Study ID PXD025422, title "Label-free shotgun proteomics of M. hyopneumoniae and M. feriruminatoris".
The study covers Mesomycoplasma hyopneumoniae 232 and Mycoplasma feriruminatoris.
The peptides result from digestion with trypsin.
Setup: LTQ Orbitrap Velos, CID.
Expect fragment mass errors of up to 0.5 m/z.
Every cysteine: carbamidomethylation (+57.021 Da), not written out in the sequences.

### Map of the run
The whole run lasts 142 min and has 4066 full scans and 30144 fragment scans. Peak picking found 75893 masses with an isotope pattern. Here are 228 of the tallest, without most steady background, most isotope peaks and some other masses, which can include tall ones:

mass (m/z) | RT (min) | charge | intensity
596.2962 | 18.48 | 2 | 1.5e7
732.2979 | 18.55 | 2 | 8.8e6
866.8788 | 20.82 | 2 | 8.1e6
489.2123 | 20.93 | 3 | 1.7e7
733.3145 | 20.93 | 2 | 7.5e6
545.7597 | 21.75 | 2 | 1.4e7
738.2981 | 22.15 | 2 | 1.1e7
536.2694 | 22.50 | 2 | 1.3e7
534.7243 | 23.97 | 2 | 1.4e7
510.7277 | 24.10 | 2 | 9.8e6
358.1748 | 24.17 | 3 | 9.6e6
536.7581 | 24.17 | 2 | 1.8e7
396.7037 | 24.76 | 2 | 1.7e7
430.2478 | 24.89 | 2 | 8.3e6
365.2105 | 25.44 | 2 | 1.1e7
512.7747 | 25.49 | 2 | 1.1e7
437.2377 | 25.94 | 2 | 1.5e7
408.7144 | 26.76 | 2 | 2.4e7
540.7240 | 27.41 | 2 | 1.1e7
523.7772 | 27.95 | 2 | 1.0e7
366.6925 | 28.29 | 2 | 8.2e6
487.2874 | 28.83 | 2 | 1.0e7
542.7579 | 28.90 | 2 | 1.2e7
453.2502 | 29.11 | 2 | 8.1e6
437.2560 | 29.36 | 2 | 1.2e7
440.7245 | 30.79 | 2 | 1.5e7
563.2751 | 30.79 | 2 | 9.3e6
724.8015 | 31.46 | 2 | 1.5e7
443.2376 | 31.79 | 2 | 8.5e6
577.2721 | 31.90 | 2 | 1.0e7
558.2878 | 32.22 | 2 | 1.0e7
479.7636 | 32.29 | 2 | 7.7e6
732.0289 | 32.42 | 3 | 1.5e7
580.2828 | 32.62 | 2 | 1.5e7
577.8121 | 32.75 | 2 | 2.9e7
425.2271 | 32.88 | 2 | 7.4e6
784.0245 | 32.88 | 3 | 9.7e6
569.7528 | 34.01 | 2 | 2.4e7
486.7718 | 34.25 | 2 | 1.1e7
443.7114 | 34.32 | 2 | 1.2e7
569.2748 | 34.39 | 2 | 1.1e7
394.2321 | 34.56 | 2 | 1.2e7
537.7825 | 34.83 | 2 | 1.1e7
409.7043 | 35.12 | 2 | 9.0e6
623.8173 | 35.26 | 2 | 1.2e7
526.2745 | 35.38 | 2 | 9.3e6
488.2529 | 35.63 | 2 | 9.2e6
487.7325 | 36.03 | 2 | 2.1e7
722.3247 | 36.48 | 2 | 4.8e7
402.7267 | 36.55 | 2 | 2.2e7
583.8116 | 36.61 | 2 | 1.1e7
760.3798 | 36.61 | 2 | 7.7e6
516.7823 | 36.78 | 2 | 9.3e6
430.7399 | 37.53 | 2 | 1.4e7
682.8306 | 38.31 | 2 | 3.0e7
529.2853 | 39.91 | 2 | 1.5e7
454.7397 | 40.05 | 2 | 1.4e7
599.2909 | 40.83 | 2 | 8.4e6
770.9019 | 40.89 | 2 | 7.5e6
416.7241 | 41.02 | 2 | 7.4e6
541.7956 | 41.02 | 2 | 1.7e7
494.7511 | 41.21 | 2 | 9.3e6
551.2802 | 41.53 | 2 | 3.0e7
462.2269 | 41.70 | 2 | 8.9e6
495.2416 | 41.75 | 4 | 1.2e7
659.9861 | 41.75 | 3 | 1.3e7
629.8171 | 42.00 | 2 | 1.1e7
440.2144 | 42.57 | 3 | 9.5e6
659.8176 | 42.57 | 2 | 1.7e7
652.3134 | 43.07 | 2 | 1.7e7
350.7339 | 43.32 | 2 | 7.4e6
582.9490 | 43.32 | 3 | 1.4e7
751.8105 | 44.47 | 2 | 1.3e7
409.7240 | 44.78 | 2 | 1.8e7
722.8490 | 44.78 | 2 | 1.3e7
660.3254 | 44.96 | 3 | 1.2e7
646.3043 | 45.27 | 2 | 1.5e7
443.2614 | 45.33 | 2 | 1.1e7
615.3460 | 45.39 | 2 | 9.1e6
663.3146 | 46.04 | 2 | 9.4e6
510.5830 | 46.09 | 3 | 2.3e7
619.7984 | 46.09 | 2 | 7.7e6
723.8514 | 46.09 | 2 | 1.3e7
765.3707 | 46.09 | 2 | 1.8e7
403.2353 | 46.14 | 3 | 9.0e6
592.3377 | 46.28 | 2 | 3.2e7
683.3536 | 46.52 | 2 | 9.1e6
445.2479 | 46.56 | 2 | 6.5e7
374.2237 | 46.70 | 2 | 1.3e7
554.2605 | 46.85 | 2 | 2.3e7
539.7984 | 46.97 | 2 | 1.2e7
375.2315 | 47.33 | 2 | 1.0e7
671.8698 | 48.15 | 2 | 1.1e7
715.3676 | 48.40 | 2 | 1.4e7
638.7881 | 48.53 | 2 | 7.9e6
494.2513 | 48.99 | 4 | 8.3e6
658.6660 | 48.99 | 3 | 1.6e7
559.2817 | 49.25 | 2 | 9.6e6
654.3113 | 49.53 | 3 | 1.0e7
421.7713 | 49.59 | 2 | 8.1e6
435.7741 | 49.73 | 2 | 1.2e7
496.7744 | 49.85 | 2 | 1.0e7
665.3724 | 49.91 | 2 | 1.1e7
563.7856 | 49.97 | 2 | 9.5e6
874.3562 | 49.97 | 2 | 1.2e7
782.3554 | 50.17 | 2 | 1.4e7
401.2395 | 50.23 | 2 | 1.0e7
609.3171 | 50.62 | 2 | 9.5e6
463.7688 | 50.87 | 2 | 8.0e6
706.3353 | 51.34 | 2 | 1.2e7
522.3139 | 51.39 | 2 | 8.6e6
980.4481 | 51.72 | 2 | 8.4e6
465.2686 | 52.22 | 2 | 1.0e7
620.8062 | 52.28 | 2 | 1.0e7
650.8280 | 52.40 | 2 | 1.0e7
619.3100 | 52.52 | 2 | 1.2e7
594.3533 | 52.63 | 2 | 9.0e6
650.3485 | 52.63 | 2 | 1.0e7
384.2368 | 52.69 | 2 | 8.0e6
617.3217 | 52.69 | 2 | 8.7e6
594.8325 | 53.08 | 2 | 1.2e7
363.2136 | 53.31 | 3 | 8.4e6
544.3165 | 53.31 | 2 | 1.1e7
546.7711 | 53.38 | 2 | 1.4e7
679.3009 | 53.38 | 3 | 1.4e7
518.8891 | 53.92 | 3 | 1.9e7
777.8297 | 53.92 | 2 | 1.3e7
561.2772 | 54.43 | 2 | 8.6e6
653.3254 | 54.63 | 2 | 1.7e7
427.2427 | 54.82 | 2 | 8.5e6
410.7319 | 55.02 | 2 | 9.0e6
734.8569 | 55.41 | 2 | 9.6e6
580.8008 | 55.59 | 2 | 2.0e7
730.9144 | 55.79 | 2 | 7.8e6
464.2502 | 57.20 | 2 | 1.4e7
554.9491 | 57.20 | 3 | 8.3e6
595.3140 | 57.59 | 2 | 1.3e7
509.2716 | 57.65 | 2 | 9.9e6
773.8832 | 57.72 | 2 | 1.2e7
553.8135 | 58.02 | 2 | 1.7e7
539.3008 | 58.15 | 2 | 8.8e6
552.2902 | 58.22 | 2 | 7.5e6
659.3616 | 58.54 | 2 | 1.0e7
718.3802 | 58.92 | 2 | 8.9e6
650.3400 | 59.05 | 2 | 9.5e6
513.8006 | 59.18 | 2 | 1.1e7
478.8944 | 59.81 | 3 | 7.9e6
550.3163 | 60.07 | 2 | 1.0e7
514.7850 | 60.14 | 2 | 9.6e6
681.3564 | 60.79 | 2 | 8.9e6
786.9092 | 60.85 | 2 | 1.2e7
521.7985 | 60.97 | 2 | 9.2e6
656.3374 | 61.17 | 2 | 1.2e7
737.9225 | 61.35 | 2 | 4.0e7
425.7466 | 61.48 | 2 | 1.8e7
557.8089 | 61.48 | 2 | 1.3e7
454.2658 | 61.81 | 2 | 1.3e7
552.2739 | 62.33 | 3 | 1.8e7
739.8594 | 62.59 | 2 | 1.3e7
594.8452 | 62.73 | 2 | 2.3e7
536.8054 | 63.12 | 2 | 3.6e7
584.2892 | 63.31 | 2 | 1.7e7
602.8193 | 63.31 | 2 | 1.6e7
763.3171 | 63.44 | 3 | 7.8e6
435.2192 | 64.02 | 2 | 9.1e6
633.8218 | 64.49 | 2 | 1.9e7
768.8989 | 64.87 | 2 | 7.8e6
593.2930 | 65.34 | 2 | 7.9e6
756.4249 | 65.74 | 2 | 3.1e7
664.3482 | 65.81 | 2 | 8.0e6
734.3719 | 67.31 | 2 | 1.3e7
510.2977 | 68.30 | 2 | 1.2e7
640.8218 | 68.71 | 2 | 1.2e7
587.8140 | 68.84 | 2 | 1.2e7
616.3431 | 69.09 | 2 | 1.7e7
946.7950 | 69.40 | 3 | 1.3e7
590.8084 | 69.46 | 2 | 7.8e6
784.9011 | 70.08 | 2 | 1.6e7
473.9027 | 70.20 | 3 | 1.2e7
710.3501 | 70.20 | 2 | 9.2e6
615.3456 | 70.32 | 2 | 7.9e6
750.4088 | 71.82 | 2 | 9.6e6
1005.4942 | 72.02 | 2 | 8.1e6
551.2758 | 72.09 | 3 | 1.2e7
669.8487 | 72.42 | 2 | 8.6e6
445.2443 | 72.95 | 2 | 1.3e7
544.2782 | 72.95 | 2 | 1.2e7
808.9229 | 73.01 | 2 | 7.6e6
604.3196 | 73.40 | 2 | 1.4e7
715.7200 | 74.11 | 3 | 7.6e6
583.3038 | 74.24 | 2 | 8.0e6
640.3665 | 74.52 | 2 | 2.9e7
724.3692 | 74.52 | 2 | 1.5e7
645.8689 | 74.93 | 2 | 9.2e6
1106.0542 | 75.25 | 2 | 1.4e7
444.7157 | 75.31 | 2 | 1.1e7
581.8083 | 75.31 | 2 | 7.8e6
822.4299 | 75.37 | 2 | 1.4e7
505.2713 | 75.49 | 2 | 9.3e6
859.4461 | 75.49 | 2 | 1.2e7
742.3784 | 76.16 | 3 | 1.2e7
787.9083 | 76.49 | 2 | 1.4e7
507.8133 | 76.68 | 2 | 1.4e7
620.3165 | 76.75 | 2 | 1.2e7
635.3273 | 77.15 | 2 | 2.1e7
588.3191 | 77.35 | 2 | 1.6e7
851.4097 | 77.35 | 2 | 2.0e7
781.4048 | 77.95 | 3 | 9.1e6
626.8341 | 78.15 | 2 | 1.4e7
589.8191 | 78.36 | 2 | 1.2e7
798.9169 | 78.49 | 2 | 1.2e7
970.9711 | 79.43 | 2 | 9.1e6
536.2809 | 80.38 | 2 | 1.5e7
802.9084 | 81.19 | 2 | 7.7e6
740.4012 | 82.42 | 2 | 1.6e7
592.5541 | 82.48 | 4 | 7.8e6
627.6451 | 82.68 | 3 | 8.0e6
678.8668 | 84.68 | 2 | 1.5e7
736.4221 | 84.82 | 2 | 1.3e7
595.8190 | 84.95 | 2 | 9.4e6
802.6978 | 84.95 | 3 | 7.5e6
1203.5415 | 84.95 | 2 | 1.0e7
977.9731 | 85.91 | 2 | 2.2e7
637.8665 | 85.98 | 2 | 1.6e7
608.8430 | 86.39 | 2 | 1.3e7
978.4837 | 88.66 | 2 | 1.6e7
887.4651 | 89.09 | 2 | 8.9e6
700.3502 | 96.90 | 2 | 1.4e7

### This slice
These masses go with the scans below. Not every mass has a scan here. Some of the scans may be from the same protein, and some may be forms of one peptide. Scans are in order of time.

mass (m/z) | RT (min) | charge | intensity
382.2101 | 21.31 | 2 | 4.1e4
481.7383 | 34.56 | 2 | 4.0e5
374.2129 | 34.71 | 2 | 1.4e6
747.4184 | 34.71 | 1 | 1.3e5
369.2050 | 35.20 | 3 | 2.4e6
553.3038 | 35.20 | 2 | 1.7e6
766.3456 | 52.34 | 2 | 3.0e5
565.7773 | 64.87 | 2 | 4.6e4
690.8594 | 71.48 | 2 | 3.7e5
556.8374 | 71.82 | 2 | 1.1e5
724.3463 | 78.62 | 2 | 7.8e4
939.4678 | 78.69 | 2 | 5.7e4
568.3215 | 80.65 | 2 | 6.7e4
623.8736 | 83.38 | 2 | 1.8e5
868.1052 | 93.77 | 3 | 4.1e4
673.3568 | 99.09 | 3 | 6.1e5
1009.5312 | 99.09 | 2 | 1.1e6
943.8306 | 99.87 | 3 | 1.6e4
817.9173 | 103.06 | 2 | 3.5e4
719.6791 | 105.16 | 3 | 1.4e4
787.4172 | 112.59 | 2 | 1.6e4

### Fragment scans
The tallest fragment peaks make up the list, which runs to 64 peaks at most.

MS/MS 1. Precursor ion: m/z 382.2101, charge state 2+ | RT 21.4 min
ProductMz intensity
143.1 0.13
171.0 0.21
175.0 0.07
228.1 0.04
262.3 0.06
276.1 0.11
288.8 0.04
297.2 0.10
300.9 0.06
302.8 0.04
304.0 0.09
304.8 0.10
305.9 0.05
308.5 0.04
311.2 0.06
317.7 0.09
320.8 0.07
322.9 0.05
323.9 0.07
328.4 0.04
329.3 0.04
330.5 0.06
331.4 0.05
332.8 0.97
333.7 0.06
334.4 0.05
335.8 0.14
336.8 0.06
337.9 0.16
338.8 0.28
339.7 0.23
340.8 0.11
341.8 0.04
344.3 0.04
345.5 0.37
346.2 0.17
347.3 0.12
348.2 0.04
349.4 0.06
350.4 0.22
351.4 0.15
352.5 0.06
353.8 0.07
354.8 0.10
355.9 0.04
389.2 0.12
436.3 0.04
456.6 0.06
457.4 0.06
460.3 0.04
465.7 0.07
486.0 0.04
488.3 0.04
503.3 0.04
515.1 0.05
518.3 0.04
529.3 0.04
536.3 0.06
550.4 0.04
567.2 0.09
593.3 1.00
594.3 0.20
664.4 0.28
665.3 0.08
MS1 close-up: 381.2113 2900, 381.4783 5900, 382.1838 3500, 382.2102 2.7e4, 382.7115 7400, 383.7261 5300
What it could be:
1) VAGM(ox)LTR (almost certain, 99%)
Matched peaks: 143.1 is a2, 171.0 is b2, 175.0 is y1, 228.1 is b3, 276.1 is y2, 297.2 is y5^2, 332.8 is y6^2, 389.2 is y3, 460.3 is a5, 488.3 is b5, 518.3 is y4-18, 536.3 is y4, 593.3 is y5, 594.3 is y5+i, 664.4 is y6, 665.3 is y6+i

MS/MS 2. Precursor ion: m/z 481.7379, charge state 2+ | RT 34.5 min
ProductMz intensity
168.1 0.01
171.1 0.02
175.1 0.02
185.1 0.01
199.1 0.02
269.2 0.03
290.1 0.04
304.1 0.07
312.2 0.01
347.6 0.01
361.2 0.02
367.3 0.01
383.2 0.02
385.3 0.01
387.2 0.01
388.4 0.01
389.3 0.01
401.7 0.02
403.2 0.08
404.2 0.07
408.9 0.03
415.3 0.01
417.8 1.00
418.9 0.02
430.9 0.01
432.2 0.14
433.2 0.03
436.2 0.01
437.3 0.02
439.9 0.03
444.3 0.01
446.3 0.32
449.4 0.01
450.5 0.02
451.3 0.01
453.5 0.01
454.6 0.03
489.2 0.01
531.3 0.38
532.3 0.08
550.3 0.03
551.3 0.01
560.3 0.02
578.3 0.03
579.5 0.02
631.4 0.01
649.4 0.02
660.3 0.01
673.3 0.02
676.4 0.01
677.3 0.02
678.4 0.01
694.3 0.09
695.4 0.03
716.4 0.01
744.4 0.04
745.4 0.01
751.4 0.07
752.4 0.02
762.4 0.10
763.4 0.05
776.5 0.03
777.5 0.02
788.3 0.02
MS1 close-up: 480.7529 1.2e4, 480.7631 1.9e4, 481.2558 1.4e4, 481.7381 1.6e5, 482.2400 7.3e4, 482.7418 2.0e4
What it could be: none found

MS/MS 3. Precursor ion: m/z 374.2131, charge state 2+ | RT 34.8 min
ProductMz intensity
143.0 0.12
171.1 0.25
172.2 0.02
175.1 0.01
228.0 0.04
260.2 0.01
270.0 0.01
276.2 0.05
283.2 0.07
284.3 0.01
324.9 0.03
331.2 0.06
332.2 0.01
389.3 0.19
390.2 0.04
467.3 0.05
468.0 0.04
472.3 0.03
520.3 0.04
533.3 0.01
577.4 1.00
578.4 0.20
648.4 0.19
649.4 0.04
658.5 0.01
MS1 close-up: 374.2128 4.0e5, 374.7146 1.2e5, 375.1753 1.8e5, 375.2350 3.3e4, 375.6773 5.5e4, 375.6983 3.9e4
Against scan 1, this peptide measures about 15.99 Da lighter. Shared peaks include scan 1's b2, b3, y1, y2 and y3. Moved by the same mass, divided by the ion's charge: that scan's b5 to 472.3, y4 to 520.3, y5 to 577.4, y6 to 648.4, y6^2 to 324.9.
What it could be:
1) VAGMLTR (almost certain, 99%)
Matched peaks: 143.0 is a2, 171.1 is b2, 175.1 is y1, 228.0 is b3, 276.2 is y2, 324.9 is y6^2, 331.2 is a4, 389.3 is y3, 390.2 is y3+i, 472.3 is b5, 520.3 is y4, 577.4 is y5, 578.4 is y5+i, 648.4 is y6, 649.4 is y6+i

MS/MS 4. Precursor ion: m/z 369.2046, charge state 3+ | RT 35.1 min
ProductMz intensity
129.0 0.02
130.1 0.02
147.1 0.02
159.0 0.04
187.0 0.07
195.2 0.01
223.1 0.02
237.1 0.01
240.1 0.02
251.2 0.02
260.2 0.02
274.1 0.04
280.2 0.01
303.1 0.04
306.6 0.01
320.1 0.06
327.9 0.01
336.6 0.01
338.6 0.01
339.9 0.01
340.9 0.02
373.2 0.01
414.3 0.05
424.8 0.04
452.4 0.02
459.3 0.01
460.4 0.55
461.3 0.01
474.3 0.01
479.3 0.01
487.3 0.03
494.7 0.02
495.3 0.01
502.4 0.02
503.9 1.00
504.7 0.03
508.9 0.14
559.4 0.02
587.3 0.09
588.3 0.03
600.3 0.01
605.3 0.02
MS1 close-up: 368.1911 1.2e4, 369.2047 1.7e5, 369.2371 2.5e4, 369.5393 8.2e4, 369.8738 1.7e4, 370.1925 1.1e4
What it could be:
1) VSADYRPGLK (almost certain, 99%)
Matched peaks: 129.0 is y1-18, 147.1 is y1, 187.0 is b2, 240.1 is b3-18, 414.3 is y4, 424.8 is y7^2, 460.4 is y8^2, 503.9 is y9^2

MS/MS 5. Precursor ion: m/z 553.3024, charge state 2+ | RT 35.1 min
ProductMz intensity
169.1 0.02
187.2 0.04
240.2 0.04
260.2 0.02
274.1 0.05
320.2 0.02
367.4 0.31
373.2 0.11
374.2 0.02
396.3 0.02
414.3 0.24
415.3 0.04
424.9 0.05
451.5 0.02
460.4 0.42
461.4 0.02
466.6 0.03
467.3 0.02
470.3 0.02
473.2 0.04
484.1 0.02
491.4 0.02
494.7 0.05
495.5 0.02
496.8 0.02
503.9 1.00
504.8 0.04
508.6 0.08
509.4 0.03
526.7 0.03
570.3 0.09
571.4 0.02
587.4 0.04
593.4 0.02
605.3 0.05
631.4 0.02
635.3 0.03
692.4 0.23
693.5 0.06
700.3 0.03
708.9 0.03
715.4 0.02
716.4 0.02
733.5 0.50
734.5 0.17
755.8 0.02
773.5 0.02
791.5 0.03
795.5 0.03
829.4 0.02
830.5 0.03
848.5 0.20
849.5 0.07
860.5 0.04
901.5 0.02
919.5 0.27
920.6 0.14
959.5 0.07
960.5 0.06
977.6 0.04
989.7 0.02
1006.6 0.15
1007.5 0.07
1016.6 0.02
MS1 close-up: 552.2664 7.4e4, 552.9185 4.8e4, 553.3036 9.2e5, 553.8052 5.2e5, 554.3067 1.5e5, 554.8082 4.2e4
The same neutral mass as scan 4, at another charge and at about the same time. Recurring here: that scan's b2, y4, y7^2, y8^2 and y9^2.
What it could be:
1) VSADYRPGLK (almost certain, 99%)
Matched peaks: 169.1 is b2-18, 187.2 is b2, 240.2 is b3-18, 260.2 is y2, 367.4 is y6^2, 373.2 is b4, 374.2 is b4+i, 396.3 is y4-18, 414.3 is y4, 415.3 is y4+i, 424.9 is y7^2, 460.4 is y8^2, 503.9 is y9^2, 570.3 is y5, 571.4 is y5+i, 692.4 is b6, 693.5 is b6+i, 733.5 is y6, 734.5 is y6+i, 829.4 is b8-17, 830.5 is y7-18, 848.5 is y7, 849.5 is y7+i, 901.5 is y8-18, 919.5 is y8, 920.6 is y8+i, 959.5 is b9, 1006.6 is y9, 1007.5 is y9+i

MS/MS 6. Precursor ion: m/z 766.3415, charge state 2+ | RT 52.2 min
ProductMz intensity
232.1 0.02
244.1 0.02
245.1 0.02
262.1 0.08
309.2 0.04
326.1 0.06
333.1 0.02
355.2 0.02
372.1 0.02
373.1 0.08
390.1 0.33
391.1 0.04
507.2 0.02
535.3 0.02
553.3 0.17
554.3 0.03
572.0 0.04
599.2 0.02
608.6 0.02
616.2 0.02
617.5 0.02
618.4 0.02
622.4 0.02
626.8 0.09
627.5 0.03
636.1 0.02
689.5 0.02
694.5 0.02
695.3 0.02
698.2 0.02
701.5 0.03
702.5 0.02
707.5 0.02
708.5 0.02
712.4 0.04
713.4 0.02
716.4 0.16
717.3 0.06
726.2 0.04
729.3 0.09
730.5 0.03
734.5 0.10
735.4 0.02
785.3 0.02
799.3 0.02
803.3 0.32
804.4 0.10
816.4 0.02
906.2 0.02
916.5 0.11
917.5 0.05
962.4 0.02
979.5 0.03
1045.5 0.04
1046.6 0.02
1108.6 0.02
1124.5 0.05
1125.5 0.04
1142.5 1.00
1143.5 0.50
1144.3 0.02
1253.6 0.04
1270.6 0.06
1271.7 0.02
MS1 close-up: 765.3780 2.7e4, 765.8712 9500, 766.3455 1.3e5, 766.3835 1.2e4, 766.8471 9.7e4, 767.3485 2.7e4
What it could be:
1) M(ox)NQPELSYYGTGR (highly likely, 90%)
Matched peaks: 232.1 is y2, 244.1 is b2-18, 262.1 is b2, 373.1 is b3-17, 390.1 is b3, 391.1 is b3+i, 553.3 is y5, 554.3 is y5+i, 572.0 is y10^2, 599.2 is b5-17, 616.2 is b5, 626.8 is y11-18^2, 712.4 is b6-17, 713.4 is b6-17+i, 716.4 is y6, 717.3 is y6+i, 729.3 is b6, 730.5 is b6+i, 785.3 is y7-18, 803.3 is y7, 804.4 is y7+i, 816.4 is b7, 916.5 is y8, 917.5 is y8+i, 979.5 is b8, 1045.5 is y9, 1046.6 is y9+i, 1142.5 is y10, 1143.5 is y10+i, 1253.6 is y11-17, 1270.6 is y11, 1271.7 is y11+i

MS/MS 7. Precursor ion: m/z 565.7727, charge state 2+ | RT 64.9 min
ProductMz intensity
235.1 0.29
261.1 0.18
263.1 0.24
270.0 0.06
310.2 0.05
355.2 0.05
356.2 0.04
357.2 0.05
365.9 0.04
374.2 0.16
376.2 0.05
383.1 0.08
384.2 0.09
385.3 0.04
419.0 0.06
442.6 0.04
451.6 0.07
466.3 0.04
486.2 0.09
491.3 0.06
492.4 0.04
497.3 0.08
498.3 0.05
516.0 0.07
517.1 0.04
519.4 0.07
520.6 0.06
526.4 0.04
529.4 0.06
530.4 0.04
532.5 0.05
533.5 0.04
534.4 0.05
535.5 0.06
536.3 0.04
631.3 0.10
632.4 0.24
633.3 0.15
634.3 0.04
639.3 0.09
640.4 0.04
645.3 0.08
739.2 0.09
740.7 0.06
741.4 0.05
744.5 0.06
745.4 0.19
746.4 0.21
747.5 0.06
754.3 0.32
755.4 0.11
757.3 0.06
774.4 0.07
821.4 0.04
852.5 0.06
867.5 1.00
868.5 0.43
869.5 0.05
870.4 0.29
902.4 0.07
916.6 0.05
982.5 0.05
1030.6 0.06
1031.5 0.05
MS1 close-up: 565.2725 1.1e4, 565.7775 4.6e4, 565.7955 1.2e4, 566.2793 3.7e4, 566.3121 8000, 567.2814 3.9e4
What it could be: unknown

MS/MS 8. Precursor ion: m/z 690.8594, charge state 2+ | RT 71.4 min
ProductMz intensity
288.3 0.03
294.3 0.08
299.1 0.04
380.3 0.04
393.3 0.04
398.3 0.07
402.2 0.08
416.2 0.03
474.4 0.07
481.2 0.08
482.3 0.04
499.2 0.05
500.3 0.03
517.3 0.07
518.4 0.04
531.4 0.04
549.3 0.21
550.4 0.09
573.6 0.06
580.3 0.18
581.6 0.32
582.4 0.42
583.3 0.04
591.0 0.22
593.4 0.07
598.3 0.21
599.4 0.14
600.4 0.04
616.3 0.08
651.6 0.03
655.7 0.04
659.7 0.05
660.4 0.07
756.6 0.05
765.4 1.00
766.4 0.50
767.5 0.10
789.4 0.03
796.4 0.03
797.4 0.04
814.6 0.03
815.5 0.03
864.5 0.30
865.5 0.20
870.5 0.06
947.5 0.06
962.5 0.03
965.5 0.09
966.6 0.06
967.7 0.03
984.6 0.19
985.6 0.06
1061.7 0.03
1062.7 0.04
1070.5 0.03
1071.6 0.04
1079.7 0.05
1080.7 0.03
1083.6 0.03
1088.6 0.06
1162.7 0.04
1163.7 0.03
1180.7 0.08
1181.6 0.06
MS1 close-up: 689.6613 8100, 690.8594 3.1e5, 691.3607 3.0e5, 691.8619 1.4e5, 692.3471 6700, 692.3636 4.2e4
What it could be:
1) SITNTVSEFNIR (almost certain, 99%)
Matched peaks: 288.3 is y2, 398.3 is b4-18, 402.2 is y3, 416.2 is b4, 499.2 is b5-18, 517.3 is b5, 549.3 is y4, 550.4 is y4+i, 591.0 is y10^2, 598.3 is b6-18, 616.3 is b6, 660.4 is y5-18, 765.4 is y6, 766.4 is y6+i, 815.5 is b8-17, 864.5 is y7, 865.5 is y7+i, 947.5 is y8-18, 962.5 is b9-17, 965.5 is y8, 966.6 is y8+i, 1061.7 is y9-18, 1079.7 is y9, 1080.7 is y9+i, 1162.7 is y10-18, 1180.7 is y10, 1181.6 is y10+i

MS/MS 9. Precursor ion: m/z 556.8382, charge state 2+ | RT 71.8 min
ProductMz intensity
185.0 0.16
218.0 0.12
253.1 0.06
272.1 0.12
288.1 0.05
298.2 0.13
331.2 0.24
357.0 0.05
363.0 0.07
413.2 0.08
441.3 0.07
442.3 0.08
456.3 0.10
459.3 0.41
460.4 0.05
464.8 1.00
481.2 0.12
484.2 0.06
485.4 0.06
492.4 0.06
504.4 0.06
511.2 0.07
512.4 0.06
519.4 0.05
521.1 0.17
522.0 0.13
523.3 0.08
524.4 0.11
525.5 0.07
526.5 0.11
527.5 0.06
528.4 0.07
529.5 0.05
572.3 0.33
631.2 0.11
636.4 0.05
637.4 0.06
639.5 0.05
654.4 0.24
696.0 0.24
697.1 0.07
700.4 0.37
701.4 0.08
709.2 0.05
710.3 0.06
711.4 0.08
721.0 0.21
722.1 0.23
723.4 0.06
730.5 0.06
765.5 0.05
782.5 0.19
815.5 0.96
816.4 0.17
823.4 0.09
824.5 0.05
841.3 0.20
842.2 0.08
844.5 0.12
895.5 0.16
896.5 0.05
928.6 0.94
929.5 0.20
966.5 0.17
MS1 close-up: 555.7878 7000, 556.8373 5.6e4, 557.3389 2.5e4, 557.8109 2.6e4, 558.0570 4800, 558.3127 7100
What it could be:
1) ALLDQIQIAK (almost certain, 99%)
Matched peaks: 185.0 is b2, 218.0 is y2, 298.2 is b3, 331.2 is y3, 413.2 is b4, 441.3 is y4-18, 442.3 is y4-17, 459.3 is y4, 460.4 is y4+i, 464.8 is y8^2, 523.3 is b5-18, 572.3 is y5, 636.4 is b6-18, 637.4 is b6-17, 654.4 is b6, 700.4 is y6, 701.4 is y6+i, 765.5 is b7-17, 782.5 is b7, 815.5 is y7, 816.4 is y7+i, 895.5 is b8, 896.5 is b8+i, 928.6 is y8, 929.5 is y8+i, 966.5 is b9

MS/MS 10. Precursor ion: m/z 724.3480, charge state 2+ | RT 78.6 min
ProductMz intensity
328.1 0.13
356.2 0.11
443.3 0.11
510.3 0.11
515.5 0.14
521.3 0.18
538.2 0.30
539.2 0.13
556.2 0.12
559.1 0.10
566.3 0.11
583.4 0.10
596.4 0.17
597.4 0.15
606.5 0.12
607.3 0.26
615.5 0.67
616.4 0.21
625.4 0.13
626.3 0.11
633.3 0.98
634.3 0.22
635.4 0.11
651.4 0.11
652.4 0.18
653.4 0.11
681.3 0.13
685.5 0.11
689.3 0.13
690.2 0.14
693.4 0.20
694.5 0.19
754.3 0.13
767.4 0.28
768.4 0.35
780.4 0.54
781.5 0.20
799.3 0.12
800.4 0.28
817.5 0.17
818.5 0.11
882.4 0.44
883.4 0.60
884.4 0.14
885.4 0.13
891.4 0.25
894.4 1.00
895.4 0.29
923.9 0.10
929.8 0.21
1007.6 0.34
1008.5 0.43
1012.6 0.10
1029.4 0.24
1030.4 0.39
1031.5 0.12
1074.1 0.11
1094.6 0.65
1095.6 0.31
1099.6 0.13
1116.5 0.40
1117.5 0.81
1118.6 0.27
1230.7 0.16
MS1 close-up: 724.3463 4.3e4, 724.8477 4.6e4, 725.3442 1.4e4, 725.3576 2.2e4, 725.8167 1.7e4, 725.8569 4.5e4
What it could be:
1) FAISFDGNSNTFK (more likely than not, 80%)
Matched peaks: 515.5 is y9^2, 538.2 is a5, 566.3 is b5, 596.4 is y5, 615.5 is y11^2, 681.3 is b6, 767.4 is y7, 882.4 is y8, 1029.4 is y9, 1116.5 is y10

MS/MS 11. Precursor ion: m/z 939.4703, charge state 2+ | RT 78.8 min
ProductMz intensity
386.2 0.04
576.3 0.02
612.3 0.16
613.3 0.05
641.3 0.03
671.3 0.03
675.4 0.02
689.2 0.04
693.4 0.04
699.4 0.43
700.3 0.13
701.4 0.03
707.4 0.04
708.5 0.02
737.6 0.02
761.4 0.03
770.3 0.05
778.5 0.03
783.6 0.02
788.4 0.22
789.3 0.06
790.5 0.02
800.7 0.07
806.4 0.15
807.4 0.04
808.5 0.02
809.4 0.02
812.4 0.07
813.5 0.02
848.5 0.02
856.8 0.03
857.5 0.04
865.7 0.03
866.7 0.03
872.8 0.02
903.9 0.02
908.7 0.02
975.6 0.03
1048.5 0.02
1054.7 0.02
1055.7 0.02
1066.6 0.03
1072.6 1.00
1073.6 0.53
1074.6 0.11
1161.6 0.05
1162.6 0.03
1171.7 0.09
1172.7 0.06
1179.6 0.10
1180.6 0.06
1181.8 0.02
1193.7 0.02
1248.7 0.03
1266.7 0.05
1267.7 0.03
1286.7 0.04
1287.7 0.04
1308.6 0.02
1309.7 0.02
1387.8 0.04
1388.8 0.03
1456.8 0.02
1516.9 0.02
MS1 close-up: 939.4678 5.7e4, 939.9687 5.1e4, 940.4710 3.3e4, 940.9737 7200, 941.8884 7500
What it could be:
1) IFTETDVPYLSPEPNR (almost certain, 99%)
Matched peaks: 386.2 is y3, 612.3 is y5, 613.3 is y5+i, 699.4 is y6, 700.3 is y6+i, 707.4 is b6, 708.5 is b6+i, 778.5 is a7, 788.4 is b7-18, 789.3 is b7-18+i, 806.4 is b7, 807.4 is b7+i, 812.4 is y7, 813.5 is y7+i, 975.6 is y8, 1048.5 is b9-18, 1066.6 is b9, 1072.6 is y9, 1073.6 is y9+i, 1161.6 is b10-18, 1162.6 is b10-18+i, 1171.7 is y10, 1172.7 is y10+i, 1179.6 is b10, 1180.6 is b10+i, 1248.7 is b11-18, 1266.7 is b11, 1267.7 is b11+i, 1286.7 is y11, 1287.7 is y11+i, 1387.8 is y12, 1388.8 is y12+i, 1516.9 is y13

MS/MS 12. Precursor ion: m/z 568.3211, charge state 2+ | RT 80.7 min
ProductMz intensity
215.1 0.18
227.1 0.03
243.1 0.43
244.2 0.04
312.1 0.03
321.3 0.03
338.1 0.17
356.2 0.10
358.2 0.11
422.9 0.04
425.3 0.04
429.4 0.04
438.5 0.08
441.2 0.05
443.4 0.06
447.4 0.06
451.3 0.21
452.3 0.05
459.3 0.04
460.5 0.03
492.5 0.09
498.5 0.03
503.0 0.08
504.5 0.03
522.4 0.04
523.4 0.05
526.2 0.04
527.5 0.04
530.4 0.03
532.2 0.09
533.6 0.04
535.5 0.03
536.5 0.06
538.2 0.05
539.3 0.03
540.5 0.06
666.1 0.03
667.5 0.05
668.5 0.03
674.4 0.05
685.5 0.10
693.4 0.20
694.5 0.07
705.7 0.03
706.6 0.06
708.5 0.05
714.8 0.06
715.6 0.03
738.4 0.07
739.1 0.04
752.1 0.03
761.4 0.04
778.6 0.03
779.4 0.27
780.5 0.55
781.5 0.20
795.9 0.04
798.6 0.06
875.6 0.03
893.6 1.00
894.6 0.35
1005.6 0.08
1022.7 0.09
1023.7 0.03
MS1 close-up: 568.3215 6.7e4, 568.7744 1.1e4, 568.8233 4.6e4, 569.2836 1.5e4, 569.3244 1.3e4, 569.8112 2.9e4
What it could be:
1) IELSEIIYR (almost certain, 99%)
Matched peaks: 215.1 is a2, 243.1 is b2, 321.3 is y2-17, 338.1 is y2 or b3-18, 356.2 is b3, 425.3 is b4-18, 443.4 is b4, 451.3 is y3, 452.3 is y3+i, 503.0 is y8-18^2, 667.5 is b6-18, 668.5 is b6-18+i, 685.5 is b6, 693.4 is y5, 694.5 is y5+i, 780.5 is y6, 781.5 is y6+i, 798.6 is b7, 875.6 is y7-18, 893.6 is y7, 894.6 is y7+i, 1005.6 is y8-17, 1022.7 is y8, 1023.7 is y8+i

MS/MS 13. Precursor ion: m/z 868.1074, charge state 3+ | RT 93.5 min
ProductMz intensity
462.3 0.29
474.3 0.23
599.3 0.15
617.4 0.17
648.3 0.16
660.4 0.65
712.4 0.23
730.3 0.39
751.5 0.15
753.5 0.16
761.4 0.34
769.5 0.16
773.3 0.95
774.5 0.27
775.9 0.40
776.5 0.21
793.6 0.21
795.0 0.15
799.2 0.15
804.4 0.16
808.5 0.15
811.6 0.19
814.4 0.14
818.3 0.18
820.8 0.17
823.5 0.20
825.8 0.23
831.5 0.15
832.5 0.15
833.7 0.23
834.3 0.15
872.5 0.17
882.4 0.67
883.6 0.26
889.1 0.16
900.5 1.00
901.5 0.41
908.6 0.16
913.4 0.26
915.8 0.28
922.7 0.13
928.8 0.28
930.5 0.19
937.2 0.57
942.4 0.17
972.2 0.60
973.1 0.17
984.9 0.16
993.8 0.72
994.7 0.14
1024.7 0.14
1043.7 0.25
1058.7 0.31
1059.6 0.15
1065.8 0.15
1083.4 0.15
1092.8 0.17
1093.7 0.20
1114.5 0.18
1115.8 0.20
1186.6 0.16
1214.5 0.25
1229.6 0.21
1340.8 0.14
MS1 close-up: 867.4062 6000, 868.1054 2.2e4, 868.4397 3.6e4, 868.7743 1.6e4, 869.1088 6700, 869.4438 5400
What it could be: no peptide assigned

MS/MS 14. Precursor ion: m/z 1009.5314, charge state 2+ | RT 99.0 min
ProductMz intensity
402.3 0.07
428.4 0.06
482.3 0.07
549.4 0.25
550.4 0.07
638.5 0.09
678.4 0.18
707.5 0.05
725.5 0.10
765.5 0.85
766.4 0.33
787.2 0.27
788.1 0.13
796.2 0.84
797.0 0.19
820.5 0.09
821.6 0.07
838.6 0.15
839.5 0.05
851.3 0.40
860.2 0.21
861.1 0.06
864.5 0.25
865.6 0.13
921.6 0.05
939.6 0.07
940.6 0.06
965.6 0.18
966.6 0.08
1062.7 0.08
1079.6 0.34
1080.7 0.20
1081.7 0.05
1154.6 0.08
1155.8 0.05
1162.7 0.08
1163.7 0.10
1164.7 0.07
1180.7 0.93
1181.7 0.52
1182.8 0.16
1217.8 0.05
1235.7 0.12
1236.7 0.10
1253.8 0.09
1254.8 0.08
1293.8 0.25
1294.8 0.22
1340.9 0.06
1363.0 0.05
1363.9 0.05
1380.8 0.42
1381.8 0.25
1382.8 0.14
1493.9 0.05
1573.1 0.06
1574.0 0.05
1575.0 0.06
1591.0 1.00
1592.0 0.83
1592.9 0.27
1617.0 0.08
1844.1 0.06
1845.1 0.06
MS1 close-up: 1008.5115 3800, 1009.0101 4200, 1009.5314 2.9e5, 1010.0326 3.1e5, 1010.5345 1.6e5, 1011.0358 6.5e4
Against scan 8, this peptide measures about 637.34 Da heavier. The peaks in common include that scan's y3, y4, y6, y7, y8, y9 and y10. Shifted by that mass: scan 8's b5 to 1154.6 (b11 here), b6 to 1253.8 (b12 here).
What it could be:
1) DALQPLSITNTVSEFNIR (almost certain, 99%)
Matched peaks: 402.3 is y3, 428.4 is b4, 549.4 is y4, 550.4 is y4+i, 638.5 is b6 or y11-18^2, 678.4 is y5, 707.5 is b7-18, 725.5 is b7, 765.5 is y6, 766.4 is y6+i, 796.2 is y14^2, 820.5 is b8-18, 838.6 is b8, 839.5 is b8+i, 860.2 is y15^2, 864.5 is y7, 865.6 is y7+i, 921.6 is b9-18, 939.6 is b9, 965.6 is y8, 966.6 is y8+i, 1062.7 is y9-17, 1079.6 is y9, 1080.7 is y9+i, 1154.6 is b11, 1162.7 is y10-18, 1163.7 is y10-17, 1164.7 is y10-17+i, 1180.7 is y10, 1181.7 is y10+i, 1235.7 is b12-18, 1253.8 is b12, 1254.8 is b12+i, 1293.8 is y11, 1294.8 is y11+i, 1340.9 is b13, 1380.8 is y12, 1381.8 is y12+i, 1493.9 is y13, 1591.0 is y14, 1592.0 is y14+i, 1617.0 is b15, 1844.1 is b17, 1845.1 is b17+i

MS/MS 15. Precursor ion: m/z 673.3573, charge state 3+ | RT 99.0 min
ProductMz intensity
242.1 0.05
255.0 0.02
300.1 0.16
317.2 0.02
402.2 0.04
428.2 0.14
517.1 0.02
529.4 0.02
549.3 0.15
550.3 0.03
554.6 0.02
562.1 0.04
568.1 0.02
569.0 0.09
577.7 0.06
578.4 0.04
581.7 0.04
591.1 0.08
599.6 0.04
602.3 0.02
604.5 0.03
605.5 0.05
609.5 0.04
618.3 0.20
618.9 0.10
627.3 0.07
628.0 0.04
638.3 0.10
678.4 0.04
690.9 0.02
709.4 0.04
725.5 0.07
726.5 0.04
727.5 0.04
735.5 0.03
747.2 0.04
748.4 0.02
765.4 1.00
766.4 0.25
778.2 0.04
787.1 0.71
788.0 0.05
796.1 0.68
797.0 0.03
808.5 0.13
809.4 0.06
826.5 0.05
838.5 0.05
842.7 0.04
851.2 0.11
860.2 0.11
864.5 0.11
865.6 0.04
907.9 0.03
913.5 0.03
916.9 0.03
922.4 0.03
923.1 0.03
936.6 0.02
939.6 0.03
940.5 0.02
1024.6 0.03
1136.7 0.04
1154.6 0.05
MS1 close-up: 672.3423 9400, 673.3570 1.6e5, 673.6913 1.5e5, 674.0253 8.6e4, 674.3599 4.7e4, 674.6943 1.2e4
Same neutral mass as scan 14, at another charge and at about the same time. Shared peaks include scan 14's b11, y3, y4, y5, y6, y7, y14^2 and y15^2.
What it could be:
1) DALQPLSITNTVSEFNIR (almost certain, 99%)
Matched peaks: 300.1 is b3, 402.2 is y3, 428.2 is b4, 549.3 is y4, 550.3 is y4+i, 569.0 is b11-18^2, 618.3 is b12-18^2, 627.3 is b12^2, 638.3 is b6, 678.4 is y5, 690.9 is y12^2, 725.5 is b7, 735.5 is b14^2, 765.4 is y6, 766.4 is y6+i, 787.1 is y14-18^2, 796.1 is y14^2, 838.5 is b8, 851.2 is y15-18^2, 860.2 is y15^2, 864.5 is y7, 865.6 is y7+i, 939.6 is b9, 940.5 is b9+i, 1154.6 is b11

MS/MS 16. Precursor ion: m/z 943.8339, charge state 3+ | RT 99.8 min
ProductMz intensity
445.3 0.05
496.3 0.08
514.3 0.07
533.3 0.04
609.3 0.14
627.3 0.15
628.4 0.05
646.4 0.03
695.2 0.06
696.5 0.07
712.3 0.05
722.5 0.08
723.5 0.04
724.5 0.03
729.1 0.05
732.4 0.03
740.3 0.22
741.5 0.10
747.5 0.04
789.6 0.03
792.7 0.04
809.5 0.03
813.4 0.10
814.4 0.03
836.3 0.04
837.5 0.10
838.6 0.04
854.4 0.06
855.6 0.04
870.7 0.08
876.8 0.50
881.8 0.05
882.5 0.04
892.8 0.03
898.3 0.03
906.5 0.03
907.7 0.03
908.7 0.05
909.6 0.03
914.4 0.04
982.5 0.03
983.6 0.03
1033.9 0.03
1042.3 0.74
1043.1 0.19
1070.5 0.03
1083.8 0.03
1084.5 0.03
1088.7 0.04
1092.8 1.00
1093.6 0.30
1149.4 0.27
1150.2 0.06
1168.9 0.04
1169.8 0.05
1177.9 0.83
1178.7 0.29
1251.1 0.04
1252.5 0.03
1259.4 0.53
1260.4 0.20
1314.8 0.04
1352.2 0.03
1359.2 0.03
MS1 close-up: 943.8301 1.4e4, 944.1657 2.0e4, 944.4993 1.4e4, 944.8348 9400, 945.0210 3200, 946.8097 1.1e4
What it could be:
1) IAQYGITPFVGVISSSNLHILNDNEK (highly likely, 90%)
Matched peaks: 496.3 is b9^2, 533.3 is b5, 646.4 is b6, 732.4 is y6, 747.5 is b7, 870.7 is y16^2, 982.5 is y8, 1042.3 is y19^2, 1092.8 is y20^2, 1149.4 is y21^2, 1177.9 is y22^2, 1259.4 is y23^2

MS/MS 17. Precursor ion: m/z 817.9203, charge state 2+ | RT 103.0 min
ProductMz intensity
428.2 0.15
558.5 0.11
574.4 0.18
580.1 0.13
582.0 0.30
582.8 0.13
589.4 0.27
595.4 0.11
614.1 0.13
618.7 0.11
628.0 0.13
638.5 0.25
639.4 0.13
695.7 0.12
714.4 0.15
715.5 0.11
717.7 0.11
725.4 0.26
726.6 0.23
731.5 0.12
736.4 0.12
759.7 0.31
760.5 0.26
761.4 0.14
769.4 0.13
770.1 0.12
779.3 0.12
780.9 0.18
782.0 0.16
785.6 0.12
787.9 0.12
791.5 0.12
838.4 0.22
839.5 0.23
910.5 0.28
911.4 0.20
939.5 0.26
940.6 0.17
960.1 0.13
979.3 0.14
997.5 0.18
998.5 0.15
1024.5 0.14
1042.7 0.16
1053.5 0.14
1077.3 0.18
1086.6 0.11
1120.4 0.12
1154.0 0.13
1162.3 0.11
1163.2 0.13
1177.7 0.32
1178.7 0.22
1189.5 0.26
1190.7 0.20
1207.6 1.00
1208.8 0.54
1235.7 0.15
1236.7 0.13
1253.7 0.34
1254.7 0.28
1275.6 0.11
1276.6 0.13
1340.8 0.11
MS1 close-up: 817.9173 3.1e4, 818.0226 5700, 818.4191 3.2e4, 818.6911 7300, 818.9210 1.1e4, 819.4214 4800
Relative to scan 14, the neutral mass is about 383.22 Da lighter. The peaks in common include that scan's b4, b7, b9, b12 and b13. Moved by the same mass: that scan's y11 to 910.5 (y8 here), y12 to 997.5 (y9 here), y14 to 1207.6 (y11 here).
What it could be:
1) DALQPLSITNTVSEF (almost certain, 99%)
Matched peaks: 428.2 is b4, 725.4 is b7, 779.3 is y7-18, 910.5 is y8, 911.4 is y8+i, 939.5 is b9, 940.6 is b9+i, 997.5 is y9, 1053.5 is b10, 1207.6 is y11, 1208.8 is y11+i, 1235.7 is b12-18, 1253.7 is b12, 1254.7 is b12+i, 1340.8 is b13

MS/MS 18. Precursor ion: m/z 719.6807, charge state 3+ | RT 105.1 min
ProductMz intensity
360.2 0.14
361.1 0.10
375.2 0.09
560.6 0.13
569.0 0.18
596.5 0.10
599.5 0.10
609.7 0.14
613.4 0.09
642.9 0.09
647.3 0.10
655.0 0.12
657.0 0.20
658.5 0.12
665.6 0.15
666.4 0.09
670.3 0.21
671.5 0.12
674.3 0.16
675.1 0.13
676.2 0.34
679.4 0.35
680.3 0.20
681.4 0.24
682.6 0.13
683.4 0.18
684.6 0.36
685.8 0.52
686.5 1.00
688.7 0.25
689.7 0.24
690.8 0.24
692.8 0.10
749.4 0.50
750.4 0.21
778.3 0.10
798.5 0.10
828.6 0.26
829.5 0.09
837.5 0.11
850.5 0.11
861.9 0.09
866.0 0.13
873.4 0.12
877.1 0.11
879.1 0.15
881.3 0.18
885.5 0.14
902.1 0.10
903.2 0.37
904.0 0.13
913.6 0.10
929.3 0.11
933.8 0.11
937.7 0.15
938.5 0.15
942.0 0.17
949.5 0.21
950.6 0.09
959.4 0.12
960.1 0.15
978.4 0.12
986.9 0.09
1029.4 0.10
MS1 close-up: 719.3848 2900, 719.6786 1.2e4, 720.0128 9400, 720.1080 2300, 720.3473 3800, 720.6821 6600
What it could be: none found

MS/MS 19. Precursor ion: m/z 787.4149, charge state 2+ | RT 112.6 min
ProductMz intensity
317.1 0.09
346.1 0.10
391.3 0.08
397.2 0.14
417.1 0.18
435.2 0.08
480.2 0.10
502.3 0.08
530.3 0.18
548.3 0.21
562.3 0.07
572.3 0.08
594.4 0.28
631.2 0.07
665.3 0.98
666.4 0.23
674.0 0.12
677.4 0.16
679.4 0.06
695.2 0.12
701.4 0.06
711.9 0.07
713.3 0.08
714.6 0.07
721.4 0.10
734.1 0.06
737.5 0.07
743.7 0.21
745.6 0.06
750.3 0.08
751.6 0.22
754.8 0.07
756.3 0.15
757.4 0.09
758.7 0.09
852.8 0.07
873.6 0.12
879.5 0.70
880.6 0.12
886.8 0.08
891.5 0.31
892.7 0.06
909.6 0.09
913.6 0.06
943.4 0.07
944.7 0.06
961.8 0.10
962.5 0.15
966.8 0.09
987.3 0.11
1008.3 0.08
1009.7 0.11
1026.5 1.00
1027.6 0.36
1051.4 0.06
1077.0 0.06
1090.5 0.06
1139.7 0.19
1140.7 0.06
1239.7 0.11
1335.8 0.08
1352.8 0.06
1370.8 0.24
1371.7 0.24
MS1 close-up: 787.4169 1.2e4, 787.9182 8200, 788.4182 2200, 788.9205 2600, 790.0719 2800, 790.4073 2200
What it could be: no peptide assigned

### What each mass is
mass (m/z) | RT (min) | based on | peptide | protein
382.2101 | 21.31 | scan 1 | VAGM(ox)LTR | rpsI
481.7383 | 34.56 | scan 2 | unknown | -
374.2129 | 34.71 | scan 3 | VAGMLTR | rpsI
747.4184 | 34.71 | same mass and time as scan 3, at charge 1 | VAGMLTR | rpsI
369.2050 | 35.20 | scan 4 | VSADYRPGLK | rpsI
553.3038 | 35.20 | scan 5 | VSADYRPGLK | rpsI
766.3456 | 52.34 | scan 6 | M(ox)NQPELSYYGTGR | rpsI
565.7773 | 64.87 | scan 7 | unknown | -
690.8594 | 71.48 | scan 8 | SITNTVSEFNIR | rpsI
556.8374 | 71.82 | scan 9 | ALLDQIQIAK | mhp674
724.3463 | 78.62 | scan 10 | FAISFDGNSNTFK (uncertain) | mhp674, if the peptide is right
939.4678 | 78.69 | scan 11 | IFTETDVPYLSPEPNR | mhp674
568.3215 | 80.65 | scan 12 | IELSEIIYR | mhp674
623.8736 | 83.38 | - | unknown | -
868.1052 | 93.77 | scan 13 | unknown | -
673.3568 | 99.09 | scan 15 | DALQPLSITNTVSEFNIR | rpsI
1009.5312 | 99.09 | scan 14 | DALQPLSITNTVSEFNIR | rpsI
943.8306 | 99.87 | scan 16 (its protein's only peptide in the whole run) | IAQYGITPFVGVISSSNLHILNDNEK | ATP synthase F1 complex delta/epsilon subunit N-terminal domain-containing protein (A0ABD4SVE6) (rests on one peptide)
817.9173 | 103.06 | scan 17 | DALQPLSITNTVSEF | rpsI
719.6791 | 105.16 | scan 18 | unknown | -
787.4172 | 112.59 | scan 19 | unknown | -

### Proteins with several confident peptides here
- Scans 1, 3, 4, 5, 6, 8, 14, 15 and 17: 6 peptides of Small ribosomal subunit protein uS9 (rpsI, Q5ZZN6, Mesomycoplasma hyopneumoniae). These scans cover residues 1-13, 49-66 and 92-108 of its 132 residues.
- Scans 9, 11 and 12: 3 peptides of Uncharacterized protein (mhp674, Q5ZZN3, Mesomycoplasma hyopneumoniae). These scans cover residues 258-267, 351-366 and 392-400 of its 415 residues. Scan 10 may belong here too.